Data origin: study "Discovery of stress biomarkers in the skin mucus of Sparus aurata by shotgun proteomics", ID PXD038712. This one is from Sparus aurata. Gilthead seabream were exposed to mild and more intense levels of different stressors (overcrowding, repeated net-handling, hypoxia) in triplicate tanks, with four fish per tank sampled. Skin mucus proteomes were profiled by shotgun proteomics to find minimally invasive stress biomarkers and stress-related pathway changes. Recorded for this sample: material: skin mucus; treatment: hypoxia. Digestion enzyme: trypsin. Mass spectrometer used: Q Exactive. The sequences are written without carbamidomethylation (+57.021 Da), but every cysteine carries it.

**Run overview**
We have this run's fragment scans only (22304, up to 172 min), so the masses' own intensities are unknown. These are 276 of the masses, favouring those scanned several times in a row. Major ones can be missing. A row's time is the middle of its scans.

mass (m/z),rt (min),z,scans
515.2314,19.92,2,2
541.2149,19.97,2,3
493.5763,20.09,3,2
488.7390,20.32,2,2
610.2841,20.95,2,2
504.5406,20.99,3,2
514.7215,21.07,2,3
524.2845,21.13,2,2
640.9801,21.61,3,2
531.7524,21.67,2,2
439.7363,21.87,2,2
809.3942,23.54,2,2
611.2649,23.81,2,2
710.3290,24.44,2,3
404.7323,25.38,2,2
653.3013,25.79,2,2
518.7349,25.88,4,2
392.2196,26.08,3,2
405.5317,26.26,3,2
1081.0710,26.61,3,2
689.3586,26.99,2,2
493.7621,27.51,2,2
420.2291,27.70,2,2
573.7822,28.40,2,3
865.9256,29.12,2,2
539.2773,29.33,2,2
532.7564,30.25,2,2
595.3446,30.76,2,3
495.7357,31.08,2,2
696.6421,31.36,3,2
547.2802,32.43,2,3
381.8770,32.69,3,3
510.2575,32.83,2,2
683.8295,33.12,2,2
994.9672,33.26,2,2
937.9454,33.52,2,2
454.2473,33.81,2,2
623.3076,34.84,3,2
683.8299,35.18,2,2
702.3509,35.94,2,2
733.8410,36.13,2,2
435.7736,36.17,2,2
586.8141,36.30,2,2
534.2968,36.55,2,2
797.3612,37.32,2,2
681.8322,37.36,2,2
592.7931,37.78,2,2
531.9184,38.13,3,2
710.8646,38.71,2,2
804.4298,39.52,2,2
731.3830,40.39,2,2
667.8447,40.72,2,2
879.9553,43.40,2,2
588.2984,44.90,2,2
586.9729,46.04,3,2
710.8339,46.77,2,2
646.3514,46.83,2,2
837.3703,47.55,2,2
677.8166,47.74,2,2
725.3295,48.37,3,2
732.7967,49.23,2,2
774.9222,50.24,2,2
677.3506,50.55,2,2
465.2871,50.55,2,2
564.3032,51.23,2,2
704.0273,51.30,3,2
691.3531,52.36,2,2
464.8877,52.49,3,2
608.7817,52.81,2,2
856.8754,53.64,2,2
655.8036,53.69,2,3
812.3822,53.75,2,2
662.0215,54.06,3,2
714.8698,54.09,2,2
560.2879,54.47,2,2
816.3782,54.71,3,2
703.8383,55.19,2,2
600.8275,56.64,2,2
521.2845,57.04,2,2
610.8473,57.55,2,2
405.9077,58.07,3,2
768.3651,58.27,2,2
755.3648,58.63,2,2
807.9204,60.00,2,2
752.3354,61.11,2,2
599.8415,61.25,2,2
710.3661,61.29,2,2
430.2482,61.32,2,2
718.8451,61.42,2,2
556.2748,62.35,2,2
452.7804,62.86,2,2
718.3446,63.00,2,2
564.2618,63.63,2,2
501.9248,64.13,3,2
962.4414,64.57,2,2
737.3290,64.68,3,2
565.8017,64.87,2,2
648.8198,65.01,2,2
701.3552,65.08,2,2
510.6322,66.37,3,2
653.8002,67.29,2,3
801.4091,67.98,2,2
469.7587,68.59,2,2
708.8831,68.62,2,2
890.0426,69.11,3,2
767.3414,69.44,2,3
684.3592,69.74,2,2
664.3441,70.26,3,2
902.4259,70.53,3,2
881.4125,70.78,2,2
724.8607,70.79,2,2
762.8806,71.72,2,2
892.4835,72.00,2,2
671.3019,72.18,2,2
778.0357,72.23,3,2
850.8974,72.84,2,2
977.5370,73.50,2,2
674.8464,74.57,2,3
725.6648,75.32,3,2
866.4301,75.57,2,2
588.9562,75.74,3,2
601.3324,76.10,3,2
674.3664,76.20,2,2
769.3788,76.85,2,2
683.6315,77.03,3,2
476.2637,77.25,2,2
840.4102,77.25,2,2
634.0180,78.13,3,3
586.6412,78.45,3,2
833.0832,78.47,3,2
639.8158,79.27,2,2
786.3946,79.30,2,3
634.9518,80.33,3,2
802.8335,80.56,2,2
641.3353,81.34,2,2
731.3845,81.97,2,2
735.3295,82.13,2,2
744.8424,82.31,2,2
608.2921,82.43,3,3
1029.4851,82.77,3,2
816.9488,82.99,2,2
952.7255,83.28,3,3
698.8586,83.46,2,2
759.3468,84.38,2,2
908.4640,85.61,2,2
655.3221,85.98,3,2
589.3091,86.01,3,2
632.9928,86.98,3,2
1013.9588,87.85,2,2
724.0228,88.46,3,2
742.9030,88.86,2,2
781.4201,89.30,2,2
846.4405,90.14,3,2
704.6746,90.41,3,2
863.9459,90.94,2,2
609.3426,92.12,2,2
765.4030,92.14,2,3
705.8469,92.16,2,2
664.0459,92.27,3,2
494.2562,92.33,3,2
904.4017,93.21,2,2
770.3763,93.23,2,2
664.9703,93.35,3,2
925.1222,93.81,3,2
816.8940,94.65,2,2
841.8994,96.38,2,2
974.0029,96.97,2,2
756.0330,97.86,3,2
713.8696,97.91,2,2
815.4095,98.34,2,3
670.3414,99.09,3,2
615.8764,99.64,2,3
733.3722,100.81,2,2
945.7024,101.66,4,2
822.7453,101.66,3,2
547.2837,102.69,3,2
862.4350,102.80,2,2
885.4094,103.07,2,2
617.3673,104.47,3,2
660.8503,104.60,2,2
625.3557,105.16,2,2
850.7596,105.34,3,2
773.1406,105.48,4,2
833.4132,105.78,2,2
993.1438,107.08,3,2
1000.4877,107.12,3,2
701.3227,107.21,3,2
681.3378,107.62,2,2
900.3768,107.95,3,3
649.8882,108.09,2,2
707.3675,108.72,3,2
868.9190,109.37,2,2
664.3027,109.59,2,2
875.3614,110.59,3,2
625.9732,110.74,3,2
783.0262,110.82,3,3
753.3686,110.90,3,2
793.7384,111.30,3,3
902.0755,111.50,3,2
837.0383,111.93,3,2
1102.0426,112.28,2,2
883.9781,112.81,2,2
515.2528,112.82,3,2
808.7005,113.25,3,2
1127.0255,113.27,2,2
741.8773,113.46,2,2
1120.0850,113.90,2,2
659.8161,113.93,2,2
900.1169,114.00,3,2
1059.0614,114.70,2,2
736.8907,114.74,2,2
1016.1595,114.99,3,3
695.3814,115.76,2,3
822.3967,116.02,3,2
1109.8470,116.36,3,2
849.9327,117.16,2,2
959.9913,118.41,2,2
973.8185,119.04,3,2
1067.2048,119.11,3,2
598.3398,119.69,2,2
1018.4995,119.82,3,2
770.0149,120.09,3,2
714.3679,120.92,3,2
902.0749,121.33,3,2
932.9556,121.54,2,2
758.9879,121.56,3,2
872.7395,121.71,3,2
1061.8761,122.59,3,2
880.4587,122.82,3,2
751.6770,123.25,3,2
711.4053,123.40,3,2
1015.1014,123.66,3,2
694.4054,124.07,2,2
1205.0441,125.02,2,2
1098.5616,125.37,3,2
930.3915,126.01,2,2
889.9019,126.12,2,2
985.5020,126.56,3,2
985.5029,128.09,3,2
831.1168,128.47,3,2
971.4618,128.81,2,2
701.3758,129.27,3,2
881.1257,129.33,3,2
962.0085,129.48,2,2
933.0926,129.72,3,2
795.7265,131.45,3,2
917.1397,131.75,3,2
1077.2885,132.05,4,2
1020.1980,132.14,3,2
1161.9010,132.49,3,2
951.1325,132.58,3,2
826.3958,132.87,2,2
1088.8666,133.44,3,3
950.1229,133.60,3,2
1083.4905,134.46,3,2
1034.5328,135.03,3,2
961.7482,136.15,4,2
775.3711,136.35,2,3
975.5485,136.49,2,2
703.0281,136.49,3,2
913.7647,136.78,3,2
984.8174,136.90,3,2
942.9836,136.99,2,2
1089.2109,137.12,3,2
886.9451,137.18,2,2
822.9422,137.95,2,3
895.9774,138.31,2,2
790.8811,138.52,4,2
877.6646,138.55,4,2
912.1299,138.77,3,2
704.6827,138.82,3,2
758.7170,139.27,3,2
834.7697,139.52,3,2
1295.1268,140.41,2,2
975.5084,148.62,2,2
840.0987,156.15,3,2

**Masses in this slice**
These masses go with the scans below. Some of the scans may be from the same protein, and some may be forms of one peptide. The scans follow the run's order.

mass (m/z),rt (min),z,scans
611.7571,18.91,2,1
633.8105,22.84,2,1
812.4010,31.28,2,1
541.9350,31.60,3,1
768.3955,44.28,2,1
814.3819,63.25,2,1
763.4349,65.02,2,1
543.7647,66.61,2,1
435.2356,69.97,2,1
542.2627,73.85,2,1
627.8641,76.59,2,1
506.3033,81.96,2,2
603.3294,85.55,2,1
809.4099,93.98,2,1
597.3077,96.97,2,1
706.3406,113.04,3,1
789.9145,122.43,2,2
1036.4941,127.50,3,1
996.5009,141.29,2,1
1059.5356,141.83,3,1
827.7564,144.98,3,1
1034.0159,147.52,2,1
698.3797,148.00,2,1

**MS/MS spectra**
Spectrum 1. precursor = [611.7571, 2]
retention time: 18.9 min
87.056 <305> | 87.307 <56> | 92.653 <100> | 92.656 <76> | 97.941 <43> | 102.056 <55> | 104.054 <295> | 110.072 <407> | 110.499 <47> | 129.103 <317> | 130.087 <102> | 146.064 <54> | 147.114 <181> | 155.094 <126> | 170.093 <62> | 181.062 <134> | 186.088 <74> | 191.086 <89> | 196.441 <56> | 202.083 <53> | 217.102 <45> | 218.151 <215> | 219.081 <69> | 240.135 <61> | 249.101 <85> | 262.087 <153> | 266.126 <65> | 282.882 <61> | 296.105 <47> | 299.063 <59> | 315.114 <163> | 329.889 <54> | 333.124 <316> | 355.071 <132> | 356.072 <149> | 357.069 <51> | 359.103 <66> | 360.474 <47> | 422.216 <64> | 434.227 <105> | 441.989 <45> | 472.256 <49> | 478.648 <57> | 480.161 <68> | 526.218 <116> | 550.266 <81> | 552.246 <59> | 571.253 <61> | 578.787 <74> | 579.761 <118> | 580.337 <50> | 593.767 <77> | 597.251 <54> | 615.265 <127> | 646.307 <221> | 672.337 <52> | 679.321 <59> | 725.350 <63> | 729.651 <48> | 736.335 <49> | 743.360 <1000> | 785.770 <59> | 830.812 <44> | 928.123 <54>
Peptide matches: {"MSNM[+15.9949]PPDSEAK": "99%"}
Protein: Vacuolar protein sorting-associated protein 28 homolog (VPS28, A0A671UEM2)
Ions assigned:
| m/z | ion |
|---|---|
| 147.11 | y1 |
| 218.15 | y2 |
| 434.23 | y4 |
| 646.31 | y6 |
| 743.36 | y7 |
| 219.08 | b2 |
| 333.12 | b3 |
| 480.16 | b4 |
| 129.10 | y1-H2O |
| 130.09 | y1-NH3 |
| 266.13 | y5-H2O²⁺ |
| 725.35 | y7-H2O |
| 315.11 | b3-H2O |
| 191.09 | a2 |
| 579.76 | precursor-CH4SO²⁺ |
| 202.08 | int(SN) |
| 262.09 | int(NM[+15.9949]) |
| 526.22 | int(PPDSE) |
| 597.25 | int(PPDSEA) |
| 87.06 | imm(N) |
| 102.06 | imm(E) |
| 104.05 | imm(M) |

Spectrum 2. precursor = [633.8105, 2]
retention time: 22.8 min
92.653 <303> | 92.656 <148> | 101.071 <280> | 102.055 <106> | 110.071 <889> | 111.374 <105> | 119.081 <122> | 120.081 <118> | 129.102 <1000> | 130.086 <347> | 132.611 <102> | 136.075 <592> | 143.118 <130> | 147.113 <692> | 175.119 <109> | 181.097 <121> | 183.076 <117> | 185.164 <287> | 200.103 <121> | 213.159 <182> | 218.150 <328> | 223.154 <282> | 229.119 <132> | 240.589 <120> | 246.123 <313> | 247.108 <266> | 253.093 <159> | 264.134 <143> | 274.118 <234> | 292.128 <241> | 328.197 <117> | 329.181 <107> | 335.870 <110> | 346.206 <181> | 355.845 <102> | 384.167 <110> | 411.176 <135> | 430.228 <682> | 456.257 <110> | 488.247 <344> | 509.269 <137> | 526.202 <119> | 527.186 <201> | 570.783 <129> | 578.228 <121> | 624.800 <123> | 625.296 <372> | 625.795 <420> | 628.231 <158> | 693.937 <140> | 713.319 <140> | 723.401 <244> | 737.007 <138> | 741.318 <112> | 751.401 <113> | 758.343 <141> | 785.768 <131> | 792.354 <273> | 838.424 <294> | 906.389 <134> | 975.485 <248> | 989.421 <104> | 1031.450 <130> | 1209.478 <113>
Peptide matches: {"QYHDTLYQAK": "99%"}
Protein: IQ motif containing GTPase activating protein 1 (IQGAP1, A0A671W1W4)
Ions assigned:
| m/z | ion |
|---|---|
| 147.11 | y1 |
| 218.15 | y2 |
| 346.21 | y3 |
| 509.27 | y4 |
| 723.40 | y6 |
| 838.42 | y7 |
| 975.49 | y8 |
| 488.25 | y8²⁺ |
| 292.13 | b2 |
| 758.34 | b6 |
| 129.10 | y1-H2O |
| 130.09 | y1-NH3 |
| 328.20 | y3-H2O |
| 329.18 | y3-NH3 |
| 274.12 | b2-H2O |
| 411.18 | b3-H2O |
| 526.20 | b4-H2O |
| 527.19 | b4-NH3 |
| 628.23 | b5-NH3 |
| 741.32 | b6-NH3 |
| 1031.45 | b8-H2O |
| 101.07 | a1 |
| 264.13 | a2 |
| 624.80 | precursor-H2O²⁺ |
| 625.30 | precursor-NH3²⁺ |
| 200.10 | int(QA) |
| 253.09 | int(HD) |
| 110.07 | imm(H) |
| 136.08 | imm(Y) |
| 625.80 | precursor-NH3²⁺ iso1 |

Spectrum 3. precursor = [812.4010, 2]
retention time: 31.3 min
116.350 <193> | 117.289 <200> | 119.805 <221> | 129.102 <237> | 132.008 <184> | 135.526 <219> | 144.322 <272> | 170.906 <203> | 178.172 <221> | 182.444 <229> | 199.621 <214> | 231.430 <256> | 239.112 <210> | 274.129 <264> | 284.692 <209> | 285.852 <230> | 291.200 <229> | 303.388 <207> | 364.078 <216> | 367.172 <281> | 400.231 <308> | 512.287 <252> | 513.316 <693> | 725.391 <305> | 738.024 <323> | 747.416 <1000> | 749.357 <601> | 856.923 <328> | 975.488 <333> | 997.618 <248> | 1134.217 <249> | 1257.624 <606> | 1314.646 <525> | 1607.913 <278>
Peptide matches: {"ATHGPGQSYPDLPQR": "90%"}
Protein: B30.2/SPRY domain-containing protein (LOC115570627, A0A671Y2X0)
Ions assigned:
| m/z | ion |
|---|---|
| 400.23 | y3 |
| 513.32 | y4 |
| 725.39 | y6 |
| 975.49 | y8 |
| 1257.62 | y11 |
| 1314.65 | y12 |
| 367.17 | b4 |

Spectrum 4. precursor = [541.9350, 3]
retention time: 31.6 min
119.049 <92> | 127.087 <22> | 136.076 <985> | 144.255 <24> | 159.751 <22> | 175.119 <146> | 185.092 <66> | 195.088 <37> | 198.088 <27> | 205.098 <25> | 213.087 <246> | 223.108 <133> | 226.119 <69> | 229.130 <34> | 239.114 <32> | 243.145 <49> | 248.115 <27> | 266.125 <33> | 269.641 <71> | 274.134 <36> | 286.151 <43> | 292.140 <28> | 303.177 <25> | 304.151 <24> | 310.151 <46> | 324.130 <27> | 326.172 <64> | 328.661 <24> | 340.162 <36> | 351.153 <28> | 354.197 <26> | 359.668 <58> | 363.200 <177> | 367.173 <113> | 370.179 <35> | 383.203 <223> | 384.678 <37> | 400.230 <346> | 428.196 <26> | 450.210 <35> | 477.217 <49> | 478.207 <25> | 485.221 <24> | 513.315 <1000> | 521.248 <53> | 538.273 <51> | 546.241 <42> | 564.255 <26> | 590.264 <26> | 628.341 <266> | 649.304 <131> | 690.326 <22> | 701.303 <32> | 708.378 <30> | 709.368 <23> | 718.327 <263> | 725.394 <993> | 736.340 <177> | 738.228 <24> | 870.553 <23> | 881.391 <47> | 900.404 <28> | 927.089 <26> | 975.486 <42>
Same neutral mass as scan 3, at another charge and at about the same time. Shared peaks include that scan's b4, y3, y4, y6 and y8.
Peptide matches: {"ATHGPGQSYPDLPQR": "99%"}
Protein: B30.2/SPRY domain-containing protein (LOC115570627, A0A671Y2X0)
Ions assigned:
| m/z | ion |
|---|---|
| 175.12 | y1 |
| 303.18 | y2 |
| 400.23 | y3 |
| 513.32 | y4 |
| 628.34 | y5 |
| 725.39 | y6 |
| 363.20 | y6²⁺ |
| 975.49 | y8 |
| 310.15 | b3 |
| 367.17 | b4 |
| 521.25 | b6 |
| 649.30 | b7 |
| 736.34 | b8 |
| 286.15 | y2-NH3 |
| 383.20 | y3-NH3 |
| 354.20 | y6-H2O²⁺ |
| 292.14 | b3-H2O |
| 718.33 | b8-H2O |
| 359.67 | b8-H2O²⁺ |
| 881.39 | b9-H2O |
| 185.09 | int(PD-CO) |
| 195.09 | int(HG) |
| 213.09 | int(PD) |
| 226.12 | int(PQ) |
| 239.11 | int(TH) |
| 326.17 | int(PDL) |
| 340.16 | int(GPGQ) |
| 136.08 | imm(Y) |

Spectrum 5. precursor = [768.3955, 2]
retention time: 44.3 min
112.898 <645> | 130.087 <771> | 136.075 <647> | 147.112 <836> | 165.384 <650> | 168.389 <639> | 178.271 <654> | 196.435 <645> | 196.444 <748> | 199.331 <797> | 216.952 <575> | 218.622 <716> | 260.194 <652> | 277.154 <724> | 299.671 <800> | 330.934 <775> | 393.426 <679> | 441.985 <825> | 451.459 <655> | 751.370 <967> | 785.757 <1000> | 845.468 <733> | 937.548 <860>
Peptide matches: no confident match

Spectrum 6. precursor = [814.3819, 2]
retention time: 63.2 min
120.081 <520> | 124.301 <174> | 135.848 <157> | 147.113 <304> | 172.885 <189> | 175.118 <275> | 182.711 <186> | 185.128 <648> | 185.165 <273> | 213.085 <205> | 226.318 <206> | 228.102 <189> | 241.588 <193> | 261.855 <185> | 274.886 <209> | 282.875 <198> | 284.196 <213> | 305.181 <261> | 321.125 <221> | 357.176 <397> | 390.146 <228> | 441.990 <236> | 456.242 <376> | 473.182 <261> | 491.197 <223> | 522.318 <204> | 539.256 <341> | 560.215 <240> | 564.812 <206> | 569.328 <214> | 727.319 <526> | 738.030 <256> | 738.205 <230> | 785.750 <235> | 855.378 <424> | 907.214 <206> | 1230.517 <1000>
Peptide matches: {"IAVNPDYQGMGYGSR": "99%"}
Protein: RNA cytidine acetyltransferase (NAT10, A0A671X0E5)
Ions assigned:
| m/z | ion |
|---|---|
| 175.12 | y1 |
| 539.26 | y5 |
| 727.32 | y7 |
| 855.38 | y8 |
| 1230.52 | y11 |
| 185.13 | b2 |
| 284.20 | b3 |

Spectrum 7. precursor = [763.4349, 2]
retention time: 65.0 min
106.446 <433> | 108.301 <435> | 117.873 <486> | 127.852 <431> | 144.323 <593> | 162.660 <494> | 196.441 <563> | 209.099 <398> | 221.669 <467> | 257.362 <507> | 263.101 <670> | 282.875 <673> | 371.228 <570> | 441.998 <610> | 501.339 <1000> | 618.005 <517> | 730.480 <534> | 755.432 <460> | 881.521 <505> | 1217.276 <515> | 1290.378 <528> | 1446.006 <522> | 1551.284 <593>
Peptide matches: unidentified

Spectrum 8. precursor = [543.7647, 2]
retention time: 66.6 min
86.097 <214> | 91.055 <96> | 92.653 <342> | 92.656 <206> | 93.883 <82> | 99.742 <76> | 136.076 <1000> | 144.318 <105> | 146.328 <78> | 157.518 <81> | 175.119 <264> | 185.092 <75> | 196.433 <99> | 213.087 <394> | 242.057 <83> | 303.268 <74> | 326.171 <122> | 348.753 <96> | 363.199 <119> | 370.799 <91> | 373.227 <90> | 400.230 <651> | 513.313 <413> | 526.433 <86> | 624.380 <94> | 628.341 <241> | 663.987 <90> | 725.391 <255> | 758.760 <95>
Compared with scan 4, this peptide measures about 537.27 Da lighter. Shared peaks include that scan's y1, y3, y4, y5, y6 and y6²⁺.
Peptide matches: {"[-17.0265]-QSYPDLPQR": "99%"}
Protein: B30.2/SPRY domain-containing protein (LOC115570627, A0A671Y2X0)
Ions assigned:
| m/z | ion |
|---|---|
| 175.12 | y1 |
| 400.23 | y3 |
| 513.31 | y4 |
| 628.34 | y5 |
| 725.39 | y6 |
| 363.20 | y6²⁺ |
| 185.09 | int(PD-CO) |
| 213.09 | int(PD) |
| 326.17 | int(PDL) |
| 86.10 | imm(L/I) |
| 136.08 | imm(Y) |

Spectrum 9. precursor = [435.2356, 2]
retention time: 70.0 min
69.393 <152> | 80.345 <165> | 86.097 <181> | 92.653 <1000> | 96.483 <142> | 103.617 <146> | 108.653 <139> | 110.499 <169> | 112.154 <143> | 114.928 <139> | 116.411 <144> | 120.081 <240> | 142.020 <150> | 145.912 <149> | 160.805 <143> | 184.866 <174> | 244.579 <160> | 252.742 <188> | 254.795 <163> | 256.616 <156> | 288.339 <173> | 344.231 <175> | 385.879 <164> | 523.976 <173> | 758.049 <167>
Peptide matches: not identified

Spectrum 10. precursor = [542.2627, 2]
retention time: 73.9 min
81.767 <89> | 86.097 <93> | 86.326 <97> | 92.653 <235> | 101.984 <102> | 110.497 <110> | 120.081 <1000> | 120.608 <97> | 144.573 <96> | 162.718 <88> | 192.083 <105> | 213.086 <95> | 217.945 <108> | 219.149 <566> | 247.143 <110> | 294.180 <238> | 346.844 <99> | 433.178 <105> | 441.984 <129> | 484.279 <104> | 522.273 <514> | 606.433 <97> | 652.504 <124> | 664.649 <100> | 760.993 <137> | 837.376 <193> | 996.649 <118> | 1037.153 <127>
Peptide matches: {"VFAEDPMFK": "90%"}
Protein: Fetuin B (LOC115591718, A0A671VS13)
Ions assigned:
| m/z | ion |
|---|---|
| 294.18 | y2 |
| 522.27 | y4 |
| 837.38 | y7 |
| 247.14 | b2 |
| 219.15 | a2 |
| 213.09 | int(DP) |
| 120.08 | imm(F) |

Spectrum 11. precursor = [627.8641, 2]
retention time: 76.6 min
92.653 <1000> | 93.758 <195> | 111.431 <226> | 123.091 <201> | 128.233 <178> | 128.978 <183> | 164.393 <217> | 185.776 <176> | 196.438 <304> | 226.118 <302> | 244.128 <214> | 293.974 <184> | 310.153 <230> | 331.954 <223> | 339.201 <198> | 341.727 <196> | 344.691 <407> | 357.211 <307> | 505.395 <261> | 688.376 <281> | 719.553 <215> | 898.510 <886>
Peptide matches: {"DKLPIPPAFTR": "90%"}
Protein: B30.2/SPRY domain-containing protein (LOC115570627, A0A671Y2X0)
Ions assigned:
| m/z | ion |
|---|---|
| 688.38 | y6 |
| 344.69 | y6²⁺ |
| 898.51 | y8 |
| 244.13 | b2 |
| 357.21 | b3 |
| 226.12 | b2-H2O |
| 339.20 | b3-H2O |

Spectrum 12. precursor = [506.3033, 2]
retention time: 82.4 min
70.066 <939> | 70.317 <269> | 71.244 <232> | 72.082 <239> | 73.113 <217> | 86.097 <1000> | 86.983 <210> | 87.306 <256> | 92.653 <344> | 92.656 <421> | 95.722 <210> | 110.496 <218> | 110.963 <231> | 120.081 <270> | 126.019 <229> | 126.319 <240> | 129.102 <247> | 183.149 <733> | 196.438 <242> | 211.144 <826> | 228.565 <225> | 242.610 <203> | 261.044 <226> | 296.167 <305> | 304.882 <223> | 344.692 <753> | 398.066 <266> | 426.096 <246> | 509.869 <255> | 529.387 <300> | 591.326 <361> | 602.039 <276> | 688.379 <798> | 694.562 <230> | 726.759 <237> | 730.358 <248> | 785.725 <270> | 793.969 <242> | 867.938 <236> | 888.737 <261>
Peptide matches: {"LPIPPAFTR": "90%"}
Protein: B30.2/SPRY domain-containing protein (LOC115570627, A0A671Y2X0)
Ions assigned:
| m/z | ion |
|---|---|
| 591.33 | y5 |
| 296.17 | y5²⁺ |
| 688.38 | y6 |
| 344.69 | y6²⁺ |
| 211.14 | b2 |
| 183.15 | a2 |
| 70.07 | imm(P) |
| 86.10 | imm(L/I) |
| 120.08 | imm(F) |

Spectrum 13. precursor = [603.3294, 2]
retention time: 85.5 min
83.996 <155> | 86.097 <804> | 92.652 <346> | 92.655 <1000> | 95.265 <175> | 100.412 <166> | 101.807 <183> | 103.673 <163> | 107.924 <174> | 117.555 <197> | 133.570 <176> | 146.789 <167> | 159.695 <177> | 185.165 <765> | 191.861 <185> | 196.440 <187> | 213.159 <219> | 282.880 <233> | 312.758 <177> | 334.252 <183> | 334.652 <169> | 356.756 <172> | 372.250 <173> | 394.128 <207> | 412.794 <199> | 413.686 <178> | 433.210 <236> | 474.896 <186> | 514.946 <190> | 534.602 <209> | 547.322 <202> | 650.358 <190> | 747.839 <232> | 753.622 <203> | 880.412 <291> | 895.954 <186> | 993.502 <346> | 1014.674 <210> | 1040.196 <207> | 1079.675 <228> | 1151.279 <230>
Peptide matches: {"VILDDLQAYR": "90%"}
Protein: Family with sequence similarity 49 member Ba (LOC115572486, A0A671USI8)
Ions assigned:
| m/z | ion |
|---|---|
| 650.36 | y5 |
| 880.41 | y7 |
| 993.50 | y8 |
| 213.16 | b2 |
| 185.17 | a2 |
| 86.10 | imm(L/I) |

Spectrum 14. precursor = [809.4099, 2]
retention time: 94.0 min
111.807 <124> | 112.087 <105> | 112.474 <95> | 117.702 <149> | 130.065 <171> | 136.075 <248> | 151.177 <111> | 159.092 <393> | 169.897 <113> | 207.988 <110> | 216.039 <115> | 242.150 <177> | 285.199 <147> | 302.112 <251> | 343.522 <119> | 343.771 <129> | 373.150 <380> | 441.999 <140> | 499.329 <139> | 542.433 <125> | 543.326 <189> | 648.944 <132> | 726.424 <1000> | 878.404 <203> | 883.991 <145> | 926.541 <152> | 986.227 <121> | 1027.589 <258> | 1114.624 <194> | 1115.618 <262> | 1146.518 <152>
Peptide matches: {"WDAMSTSIPQVVQR": "90%"}
Protein: Dynactin 2 (p50) (DCTN2, A0A671Y654)
Ions assigned:
| m/z | ion |
|---|---|
| 726.42 | y6 |
| 926.54 | y8 |
| 1027.59 | y9 |
| 1114.62 | y10 |
| 302.11 | b2 |
| 373.15 | b3 |
| 112.09 | imm(R-NH3) |
| 159.09 | imm(W) |
| 1115.62 | y10 iso1 |

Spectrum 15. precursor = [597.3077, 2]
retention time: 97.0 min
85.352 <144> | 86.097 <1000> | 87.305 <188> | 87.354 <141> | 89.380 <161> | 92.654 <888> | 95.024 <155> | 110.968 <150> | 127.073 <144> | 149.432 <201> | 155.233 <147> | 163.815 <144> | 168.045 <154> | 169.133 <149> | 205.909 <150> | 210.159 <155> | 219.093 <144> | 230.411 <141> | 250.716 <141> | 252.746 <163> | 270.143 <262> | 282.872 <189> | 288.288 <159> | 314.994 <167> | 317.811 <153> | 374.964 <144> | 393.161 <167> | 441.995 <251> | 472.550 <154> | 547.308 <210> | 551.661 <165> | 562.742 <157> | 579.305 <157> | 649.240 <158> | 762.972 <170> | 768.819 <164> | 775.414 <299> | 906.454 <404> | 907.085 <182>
Peptide matches: {"SSLMDIEASLK": "90%"}
Protein: B30.2/SPRY domain-containing protein (LOC115570627, A0A671Y2X0)
Ions assigned:
| m/z | ion |
|---|---|
| 547.31 | y5 |
| 775.41 | y7 |
| 906.45 | y8 |
| 270.14 | b3-H2O |
| 86.10 | imm(L/I) |

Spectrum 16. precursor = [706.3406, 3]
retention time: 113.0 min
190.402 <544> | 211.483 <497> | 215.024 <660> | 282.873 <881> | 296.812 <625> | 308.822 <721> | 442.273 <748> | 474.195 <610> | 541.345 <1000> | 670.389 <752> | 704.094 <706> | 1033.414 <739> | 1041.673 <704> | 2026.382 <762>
Peptide matches: {"WTRPDMMDVTDVEVGLPR": "60%"}
Protein: Leukocyte elastase inhibitor (LOC115569725, A0A671Z3A1), if the peptide is right
Ions assigned:
| m/z | ion |
|---|---|
| 442.27 | y4 |
| 541.35 | y5 |
| 670.39 | y6 |
| 1033.41 | b8 |

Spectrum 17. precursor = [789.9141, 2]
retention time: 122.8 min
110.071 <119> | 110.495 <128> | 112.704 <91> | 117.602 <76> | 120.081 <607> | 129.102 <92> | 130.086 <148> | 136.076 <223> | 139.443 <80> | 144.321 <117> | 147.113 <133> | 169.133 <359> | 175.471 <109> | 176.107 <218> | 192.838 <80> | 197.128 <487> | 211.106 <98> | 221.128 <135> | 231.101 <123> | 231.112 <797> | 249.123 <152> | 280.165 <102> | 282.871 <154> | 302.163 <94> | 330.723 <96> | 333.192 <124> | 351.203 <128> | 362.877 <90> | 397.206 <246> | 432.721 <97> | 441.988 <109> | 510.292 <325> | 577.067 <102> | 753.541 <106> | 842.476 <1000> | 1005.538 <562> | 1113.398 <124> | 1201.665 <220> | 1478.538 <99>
Peptide matches: {"FTEPVYPGIEIWK": "99%"}
Protein: B30.2/SPRY domain-containing protein (LOC115570627, A0A671Y2X0)
Ions assigned:
| m/z | ion |
|---|---|
| 147.11 | y1 |
| 333.19 | y2 |
| 842.48 | y7 |
| 1005.54 | y8 |
| 1201.67 | y10 |
| 249.12 | b2 |
| 129.10 | y1-H2O |
| 130.09 | y1-NH3 |
| 231.11 | b2-H2O |
| 221.13 | a2 |
| 169.13 | int(PV-CO) |
| 197.13 | int(PV) |
| 397.21 | int(PGIE) |
| 510.29 | int(PGIEI) |
| 120.08 | imm(F) |
| 136.08 | imm(Y) |

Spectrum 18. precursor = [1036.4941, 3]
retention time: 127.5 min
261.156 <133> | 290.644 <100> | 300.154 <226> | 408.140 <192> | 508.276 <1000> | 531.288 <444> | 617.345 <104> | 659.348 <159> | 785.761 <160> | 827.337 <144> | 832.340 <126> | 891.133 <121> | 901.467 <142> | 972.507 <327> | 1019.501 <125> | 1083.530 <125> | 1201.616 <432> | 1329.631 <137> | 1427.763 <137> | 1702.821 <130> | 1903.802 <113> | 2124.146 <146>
Peptide matches: {"QMENADAERDIYDELLTQAEIQGNVNK": "90%"}
Protein: IQ motif containing GTPase activating protein 1 (IQGAP1, A0A671W1W4)
Ions assigned:
| m/z | ion |
|---|---|
| 261.16 | y2 |
| 531.29 | y5 |
| 659.35 | y6 |
| 901.47 | y8 |
| 972.51 | y9 |
| 1201.62 | y11 |
| 1427.76 | y13 |
| 1083.53 | y10-NH3 |
| 832.34 | b14-NH3²⁺ |
| 408.14 | int(YDE) |

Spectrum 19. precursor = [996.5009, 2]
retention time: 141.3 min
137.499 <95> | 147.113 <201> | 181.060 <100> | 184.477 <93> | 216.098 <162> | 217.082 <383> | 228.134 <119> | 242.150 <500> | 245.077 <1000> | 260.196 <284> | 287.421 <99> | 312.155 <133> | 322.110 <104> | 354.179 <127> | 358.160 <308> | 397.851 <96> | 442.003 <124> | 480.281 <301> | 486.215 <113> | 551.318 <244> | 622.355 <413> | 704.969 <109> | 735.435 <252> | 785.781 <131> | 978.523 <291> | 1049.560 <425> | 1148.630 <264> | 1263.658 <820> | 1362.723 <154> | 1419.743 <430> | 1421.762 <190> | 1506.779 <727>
Peptide matches: {"DELQSGVDVANEIAAGYLK": "99%"}
Protein: IQ motif containing GTPase activating protein 1 (IQGAP1, A0A671W1W4)
Ions assigned:
| m/z | ion |
|---|---|
| 147.11 | y1 |
| 260.20 | y2 |
| 480.28 | y4 |
| 551.32 | y5 |
| 622.36 | y6 |
| 735.44 | y7 |
| 978.52 | y9 |
| 1049.56 | y10 |
| 1148.63 | y11 |
| 1263.66 | y12 |
| 1362.72 | y13 |
| 1419.74 | y14 |
| 1506.78 | y15 |
| 245.08 | b2 |
| 358.16 | b3 |
| 486.22 | b4 |
| 217.08 | a2 |
| 216.10 | int(QS) |
| 242.15 | int(LQ) |

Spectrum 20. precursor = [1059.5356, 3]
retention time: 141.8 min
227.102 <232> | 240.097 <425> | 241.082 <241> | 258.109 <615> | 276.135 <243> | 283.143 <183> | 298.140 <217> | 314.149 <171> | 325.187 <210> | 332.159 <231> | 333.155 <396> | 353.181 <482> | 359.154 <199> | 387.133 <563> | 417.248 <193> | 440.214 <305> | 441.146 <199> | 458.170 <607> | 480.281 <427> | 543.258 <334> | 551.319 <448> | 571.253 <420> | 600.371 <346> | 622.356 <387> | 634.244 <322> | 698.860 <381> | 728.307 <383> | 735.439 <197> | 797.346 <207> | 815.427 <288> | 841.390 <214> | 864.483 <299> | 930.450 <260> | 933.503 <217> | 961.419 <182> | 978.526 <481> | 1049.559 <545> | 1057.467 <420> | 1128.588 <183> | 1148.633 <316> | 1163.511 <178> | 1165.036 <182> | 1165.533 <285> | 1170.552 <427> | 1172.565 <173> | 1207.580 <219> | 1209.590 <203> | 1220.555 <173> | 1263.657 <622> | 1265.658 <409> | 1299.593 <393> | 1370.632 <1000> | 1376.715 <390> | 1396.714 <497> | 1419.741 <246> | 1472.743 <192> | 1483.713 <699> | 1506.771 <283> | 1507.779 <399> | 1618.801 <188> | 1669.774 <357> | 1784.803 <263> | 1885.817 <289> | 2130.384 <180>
Against scan 19, the neutral mass is about 1184.60 Da heavier. The peaks in common include scan 19's y6, y7, y9, y10, y11, y12, y14 and y15.
Peptide matches: {"EQLSQGEALTKDELQSGVDVANEIAAGYLK": "90%"}
Protein: IQ motif containing GTPase activating protein 1 (IQGAP1, A0A671W1W4)
Ions assigned:
| m/z | ion |
|---|---|
| 480.28 | y4 |
| 551.32 | y5 |
| 622.36 | y6 |
| 735.44 | y7 |
| 864.48 | y8 |
| 978.53 | y9 |
| 1049.56 | y10 |
| 1148.63 | y11 |
| 1263.66 | y12 |
| 1419.74 | y14 |
| 1506.77 | y15 |
| 258.11 | b2 |
| 240.10 | b2-H2O |
| 241.08 | b2-NH3 |
| 353.18 | b3-H2O |
| 440.21 | b4-H2O |
| 359.15 | int(SGVD) |
| 1507.78 | y15 iso1 |

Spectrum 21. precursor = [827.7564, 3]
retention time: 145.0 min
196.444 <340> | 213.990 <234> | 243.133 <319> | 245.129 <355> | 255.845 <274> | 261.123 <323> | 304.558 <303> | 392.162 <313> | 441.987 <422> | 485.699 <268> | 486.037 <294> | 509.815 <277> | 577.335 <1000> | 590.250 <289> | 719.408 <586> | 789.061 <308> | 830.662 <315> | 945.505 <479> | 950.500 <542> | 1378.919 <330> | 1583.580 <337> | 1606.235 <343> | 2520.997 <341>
Peptide matches: {"FPLTFIPEANCQILEMPYIGK": "90%"}
Protein: Serpin B6 (LOC115569725, A0A671Z396)
Ions assigned:
| m/z | ion |
|---|---|
| 577.34 | y5 |
| 950.50 | y8 |
| 245.13 | b2 |
| 719.41 | b6 |
| 945.51 | b8 |
| 392.16 | int(MPY) |

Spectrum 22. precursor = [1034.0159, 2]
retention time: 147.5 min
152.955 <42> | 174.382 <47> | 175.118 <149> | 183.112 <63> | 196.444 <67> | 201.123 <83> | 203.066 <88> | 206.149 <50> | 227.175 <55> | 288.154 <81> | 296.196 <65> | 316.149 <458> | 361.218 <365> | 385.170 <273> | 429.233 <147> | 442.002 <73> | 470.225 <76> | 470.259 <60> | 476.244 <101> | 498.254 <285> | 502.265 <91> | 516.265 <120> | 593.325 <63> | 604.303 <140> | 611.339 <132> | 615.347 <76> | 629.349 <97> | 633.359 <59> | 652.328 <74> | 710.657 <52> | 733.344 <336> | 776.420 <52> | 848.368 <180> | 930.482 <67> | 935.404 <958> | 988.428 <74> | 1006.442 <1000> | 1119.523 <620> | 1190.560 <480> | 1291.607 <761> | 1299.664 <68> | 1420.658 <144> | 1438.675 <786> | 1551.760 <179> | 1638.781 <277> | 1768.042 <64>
Peptide matches: {"SDIISLFTALASDEQDSVR": "99%"}
Protein: Protein phosphatase 2, regulatory subunit A, beta b (PPP2R1B, A0A671WJ40)
Ions assigned:
| m/z | ion |
|---|---|
| 175.12 | y1 |
| 361.22 | y3 |
| 476.24 | y4 |
| 604.30 | y5 |
| 733.34 | y6 |
| 848.37 | y7 |
| 935.40 | y8 |
| 1006.44 | y9 |
| 1119.52 | y10 |
| 1190.56 | y11 |
| 1291.61 | y12 |
| 1438.68 | y13 |
| 1551.76 | y14 |
| 1638.78 | y15 |
| 203.07 | b2 |
| 316.15 | b3 |
| 429.23 | b4 |
| 516.27 | b5 |
| 629.35 | b6 |
| 776.42 | b7 |
| 988.43 | y9-H2O |
| 1420.66 | y13-H2O |
| 498.25 | b5-H2O |
| 611.34 | b6-H2O |
| 930.48 | b9-H2O |
| 288.15 | a3 |
| 183.11 | int(IS-H2O) |
| 201.12 | int(IS) |
| 227.18 | int(II) |

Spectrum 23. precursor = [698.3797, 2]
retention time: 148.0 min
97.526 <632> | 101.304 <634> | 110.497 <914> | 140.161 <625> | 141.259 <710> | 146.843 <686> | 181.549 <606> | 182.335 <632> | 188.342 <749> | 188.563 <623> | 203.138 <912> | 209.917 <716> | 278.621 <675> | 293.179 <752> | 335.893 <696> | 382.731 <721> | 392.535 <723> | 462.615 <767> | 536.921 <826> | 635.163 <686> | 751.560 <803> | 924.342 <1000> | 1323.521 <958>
Peptide matches: {"YFAQEAISVLALA": "60%"}
Protein: Protein phosphatase 2, regulatory subunit A, beta b (PPP2R1B, A0A671WJ40), if the peptide is right
Ions assigned:
| m/z | ion |
|---|---|
| 203.14 | y2 |

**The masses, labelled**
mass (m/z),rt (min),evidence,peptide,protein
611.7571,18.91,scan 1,MSNM[+15.9949]PPDSEAK,VPS28
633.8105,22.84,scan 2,QYHDTLYQAK,IQGAP1
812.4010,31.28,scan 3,ATHGPGQSYPDLPQR,B30.2/SPRY domain-containing protein (A0A671Y2X0)
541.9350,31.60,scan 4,ATHGPGQSYPDLPQR,B30.2/SPRY domain-containing protein (A0A671Y2X0)
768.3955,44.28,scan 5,no label,-
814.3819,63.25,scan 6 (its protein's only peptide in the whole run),IAVNPDYQGMGYGSR,NAT10 (rests on one peptide)
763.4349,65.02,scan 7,no label,-
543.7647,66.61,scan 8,[-17.0265]-QSYPDLPQR,B30.2/SPRY domain-containing protein (A0A671Y2X0)
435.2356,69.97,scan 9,no label,-
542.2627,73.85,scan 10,VFAEDPMFK,Fetuin B (A0A671VS13)
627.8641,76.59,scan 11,DKLPIPPAFTR,B30.2/SPRY domain-containing protein (A0A671Y2X0)
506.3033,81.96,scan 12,LPIPPAFTR,B30.2/SPRY domain-containing protein (A0A671Y2X0)
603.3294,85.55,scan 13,VILDDLQAYR,Family with sequence similarity 49 member Ba (A0A671USI8)
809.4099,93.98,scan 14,WDAMSTSIPQVVQR,DCTN2
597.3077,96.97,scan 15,SSLMDIEASLK,B30.2/SPRY domain-containing protein (A0A671Y2X0)
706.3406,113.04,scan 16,WTRPDMMDVTDVEVGLPR (uncertain),"Leukocyte elastase inhibitor (A0A671Z3A1), if the peptide is right"
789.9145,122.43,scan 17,FTEPVYPGIEIWK,B30.2/SPRY domain-containing protein (A0A671Y2X0)
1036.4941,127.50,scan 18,QMENADAERDIYDELLTQAEIQGNVNK,IQGAP1
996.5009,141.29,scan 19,DELQSGVDVANEIAAGYLK,IQGAP1
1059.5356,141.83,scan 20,EQLSQGEALTKDELQSGVDVANEIAAGYLK,IQGAP1
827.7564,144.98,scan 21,FPLTFIPEANCQILEMPYIGK,Serpin B6 (A0A671Z396)
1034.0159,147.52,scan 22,SDIISLFTALASDEQDSVR,PPP2R1B
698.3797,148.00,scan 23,YFAQEAISVLALA (uncertain),"PPP2R1B, if the peptide is right"

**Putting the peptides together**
- Scans 2, 18, 19 and 20: 4 peptides of IQ motif containing GTPase activating protein 1 (IQGAP1, A0A671W1W4). These scans cover residues 255-264, 275-301 and 355-384 of its 1653 residues.
- Scans 3, 4, 8, 11, 12, 15 and 17: 6 peptides of B30.2/SPRY domain-containing protein (LOC115570627, A0A671Y2X0). These scans cover residues 66-76, 539-553, 631-641 and 673-685 of its 702 residues.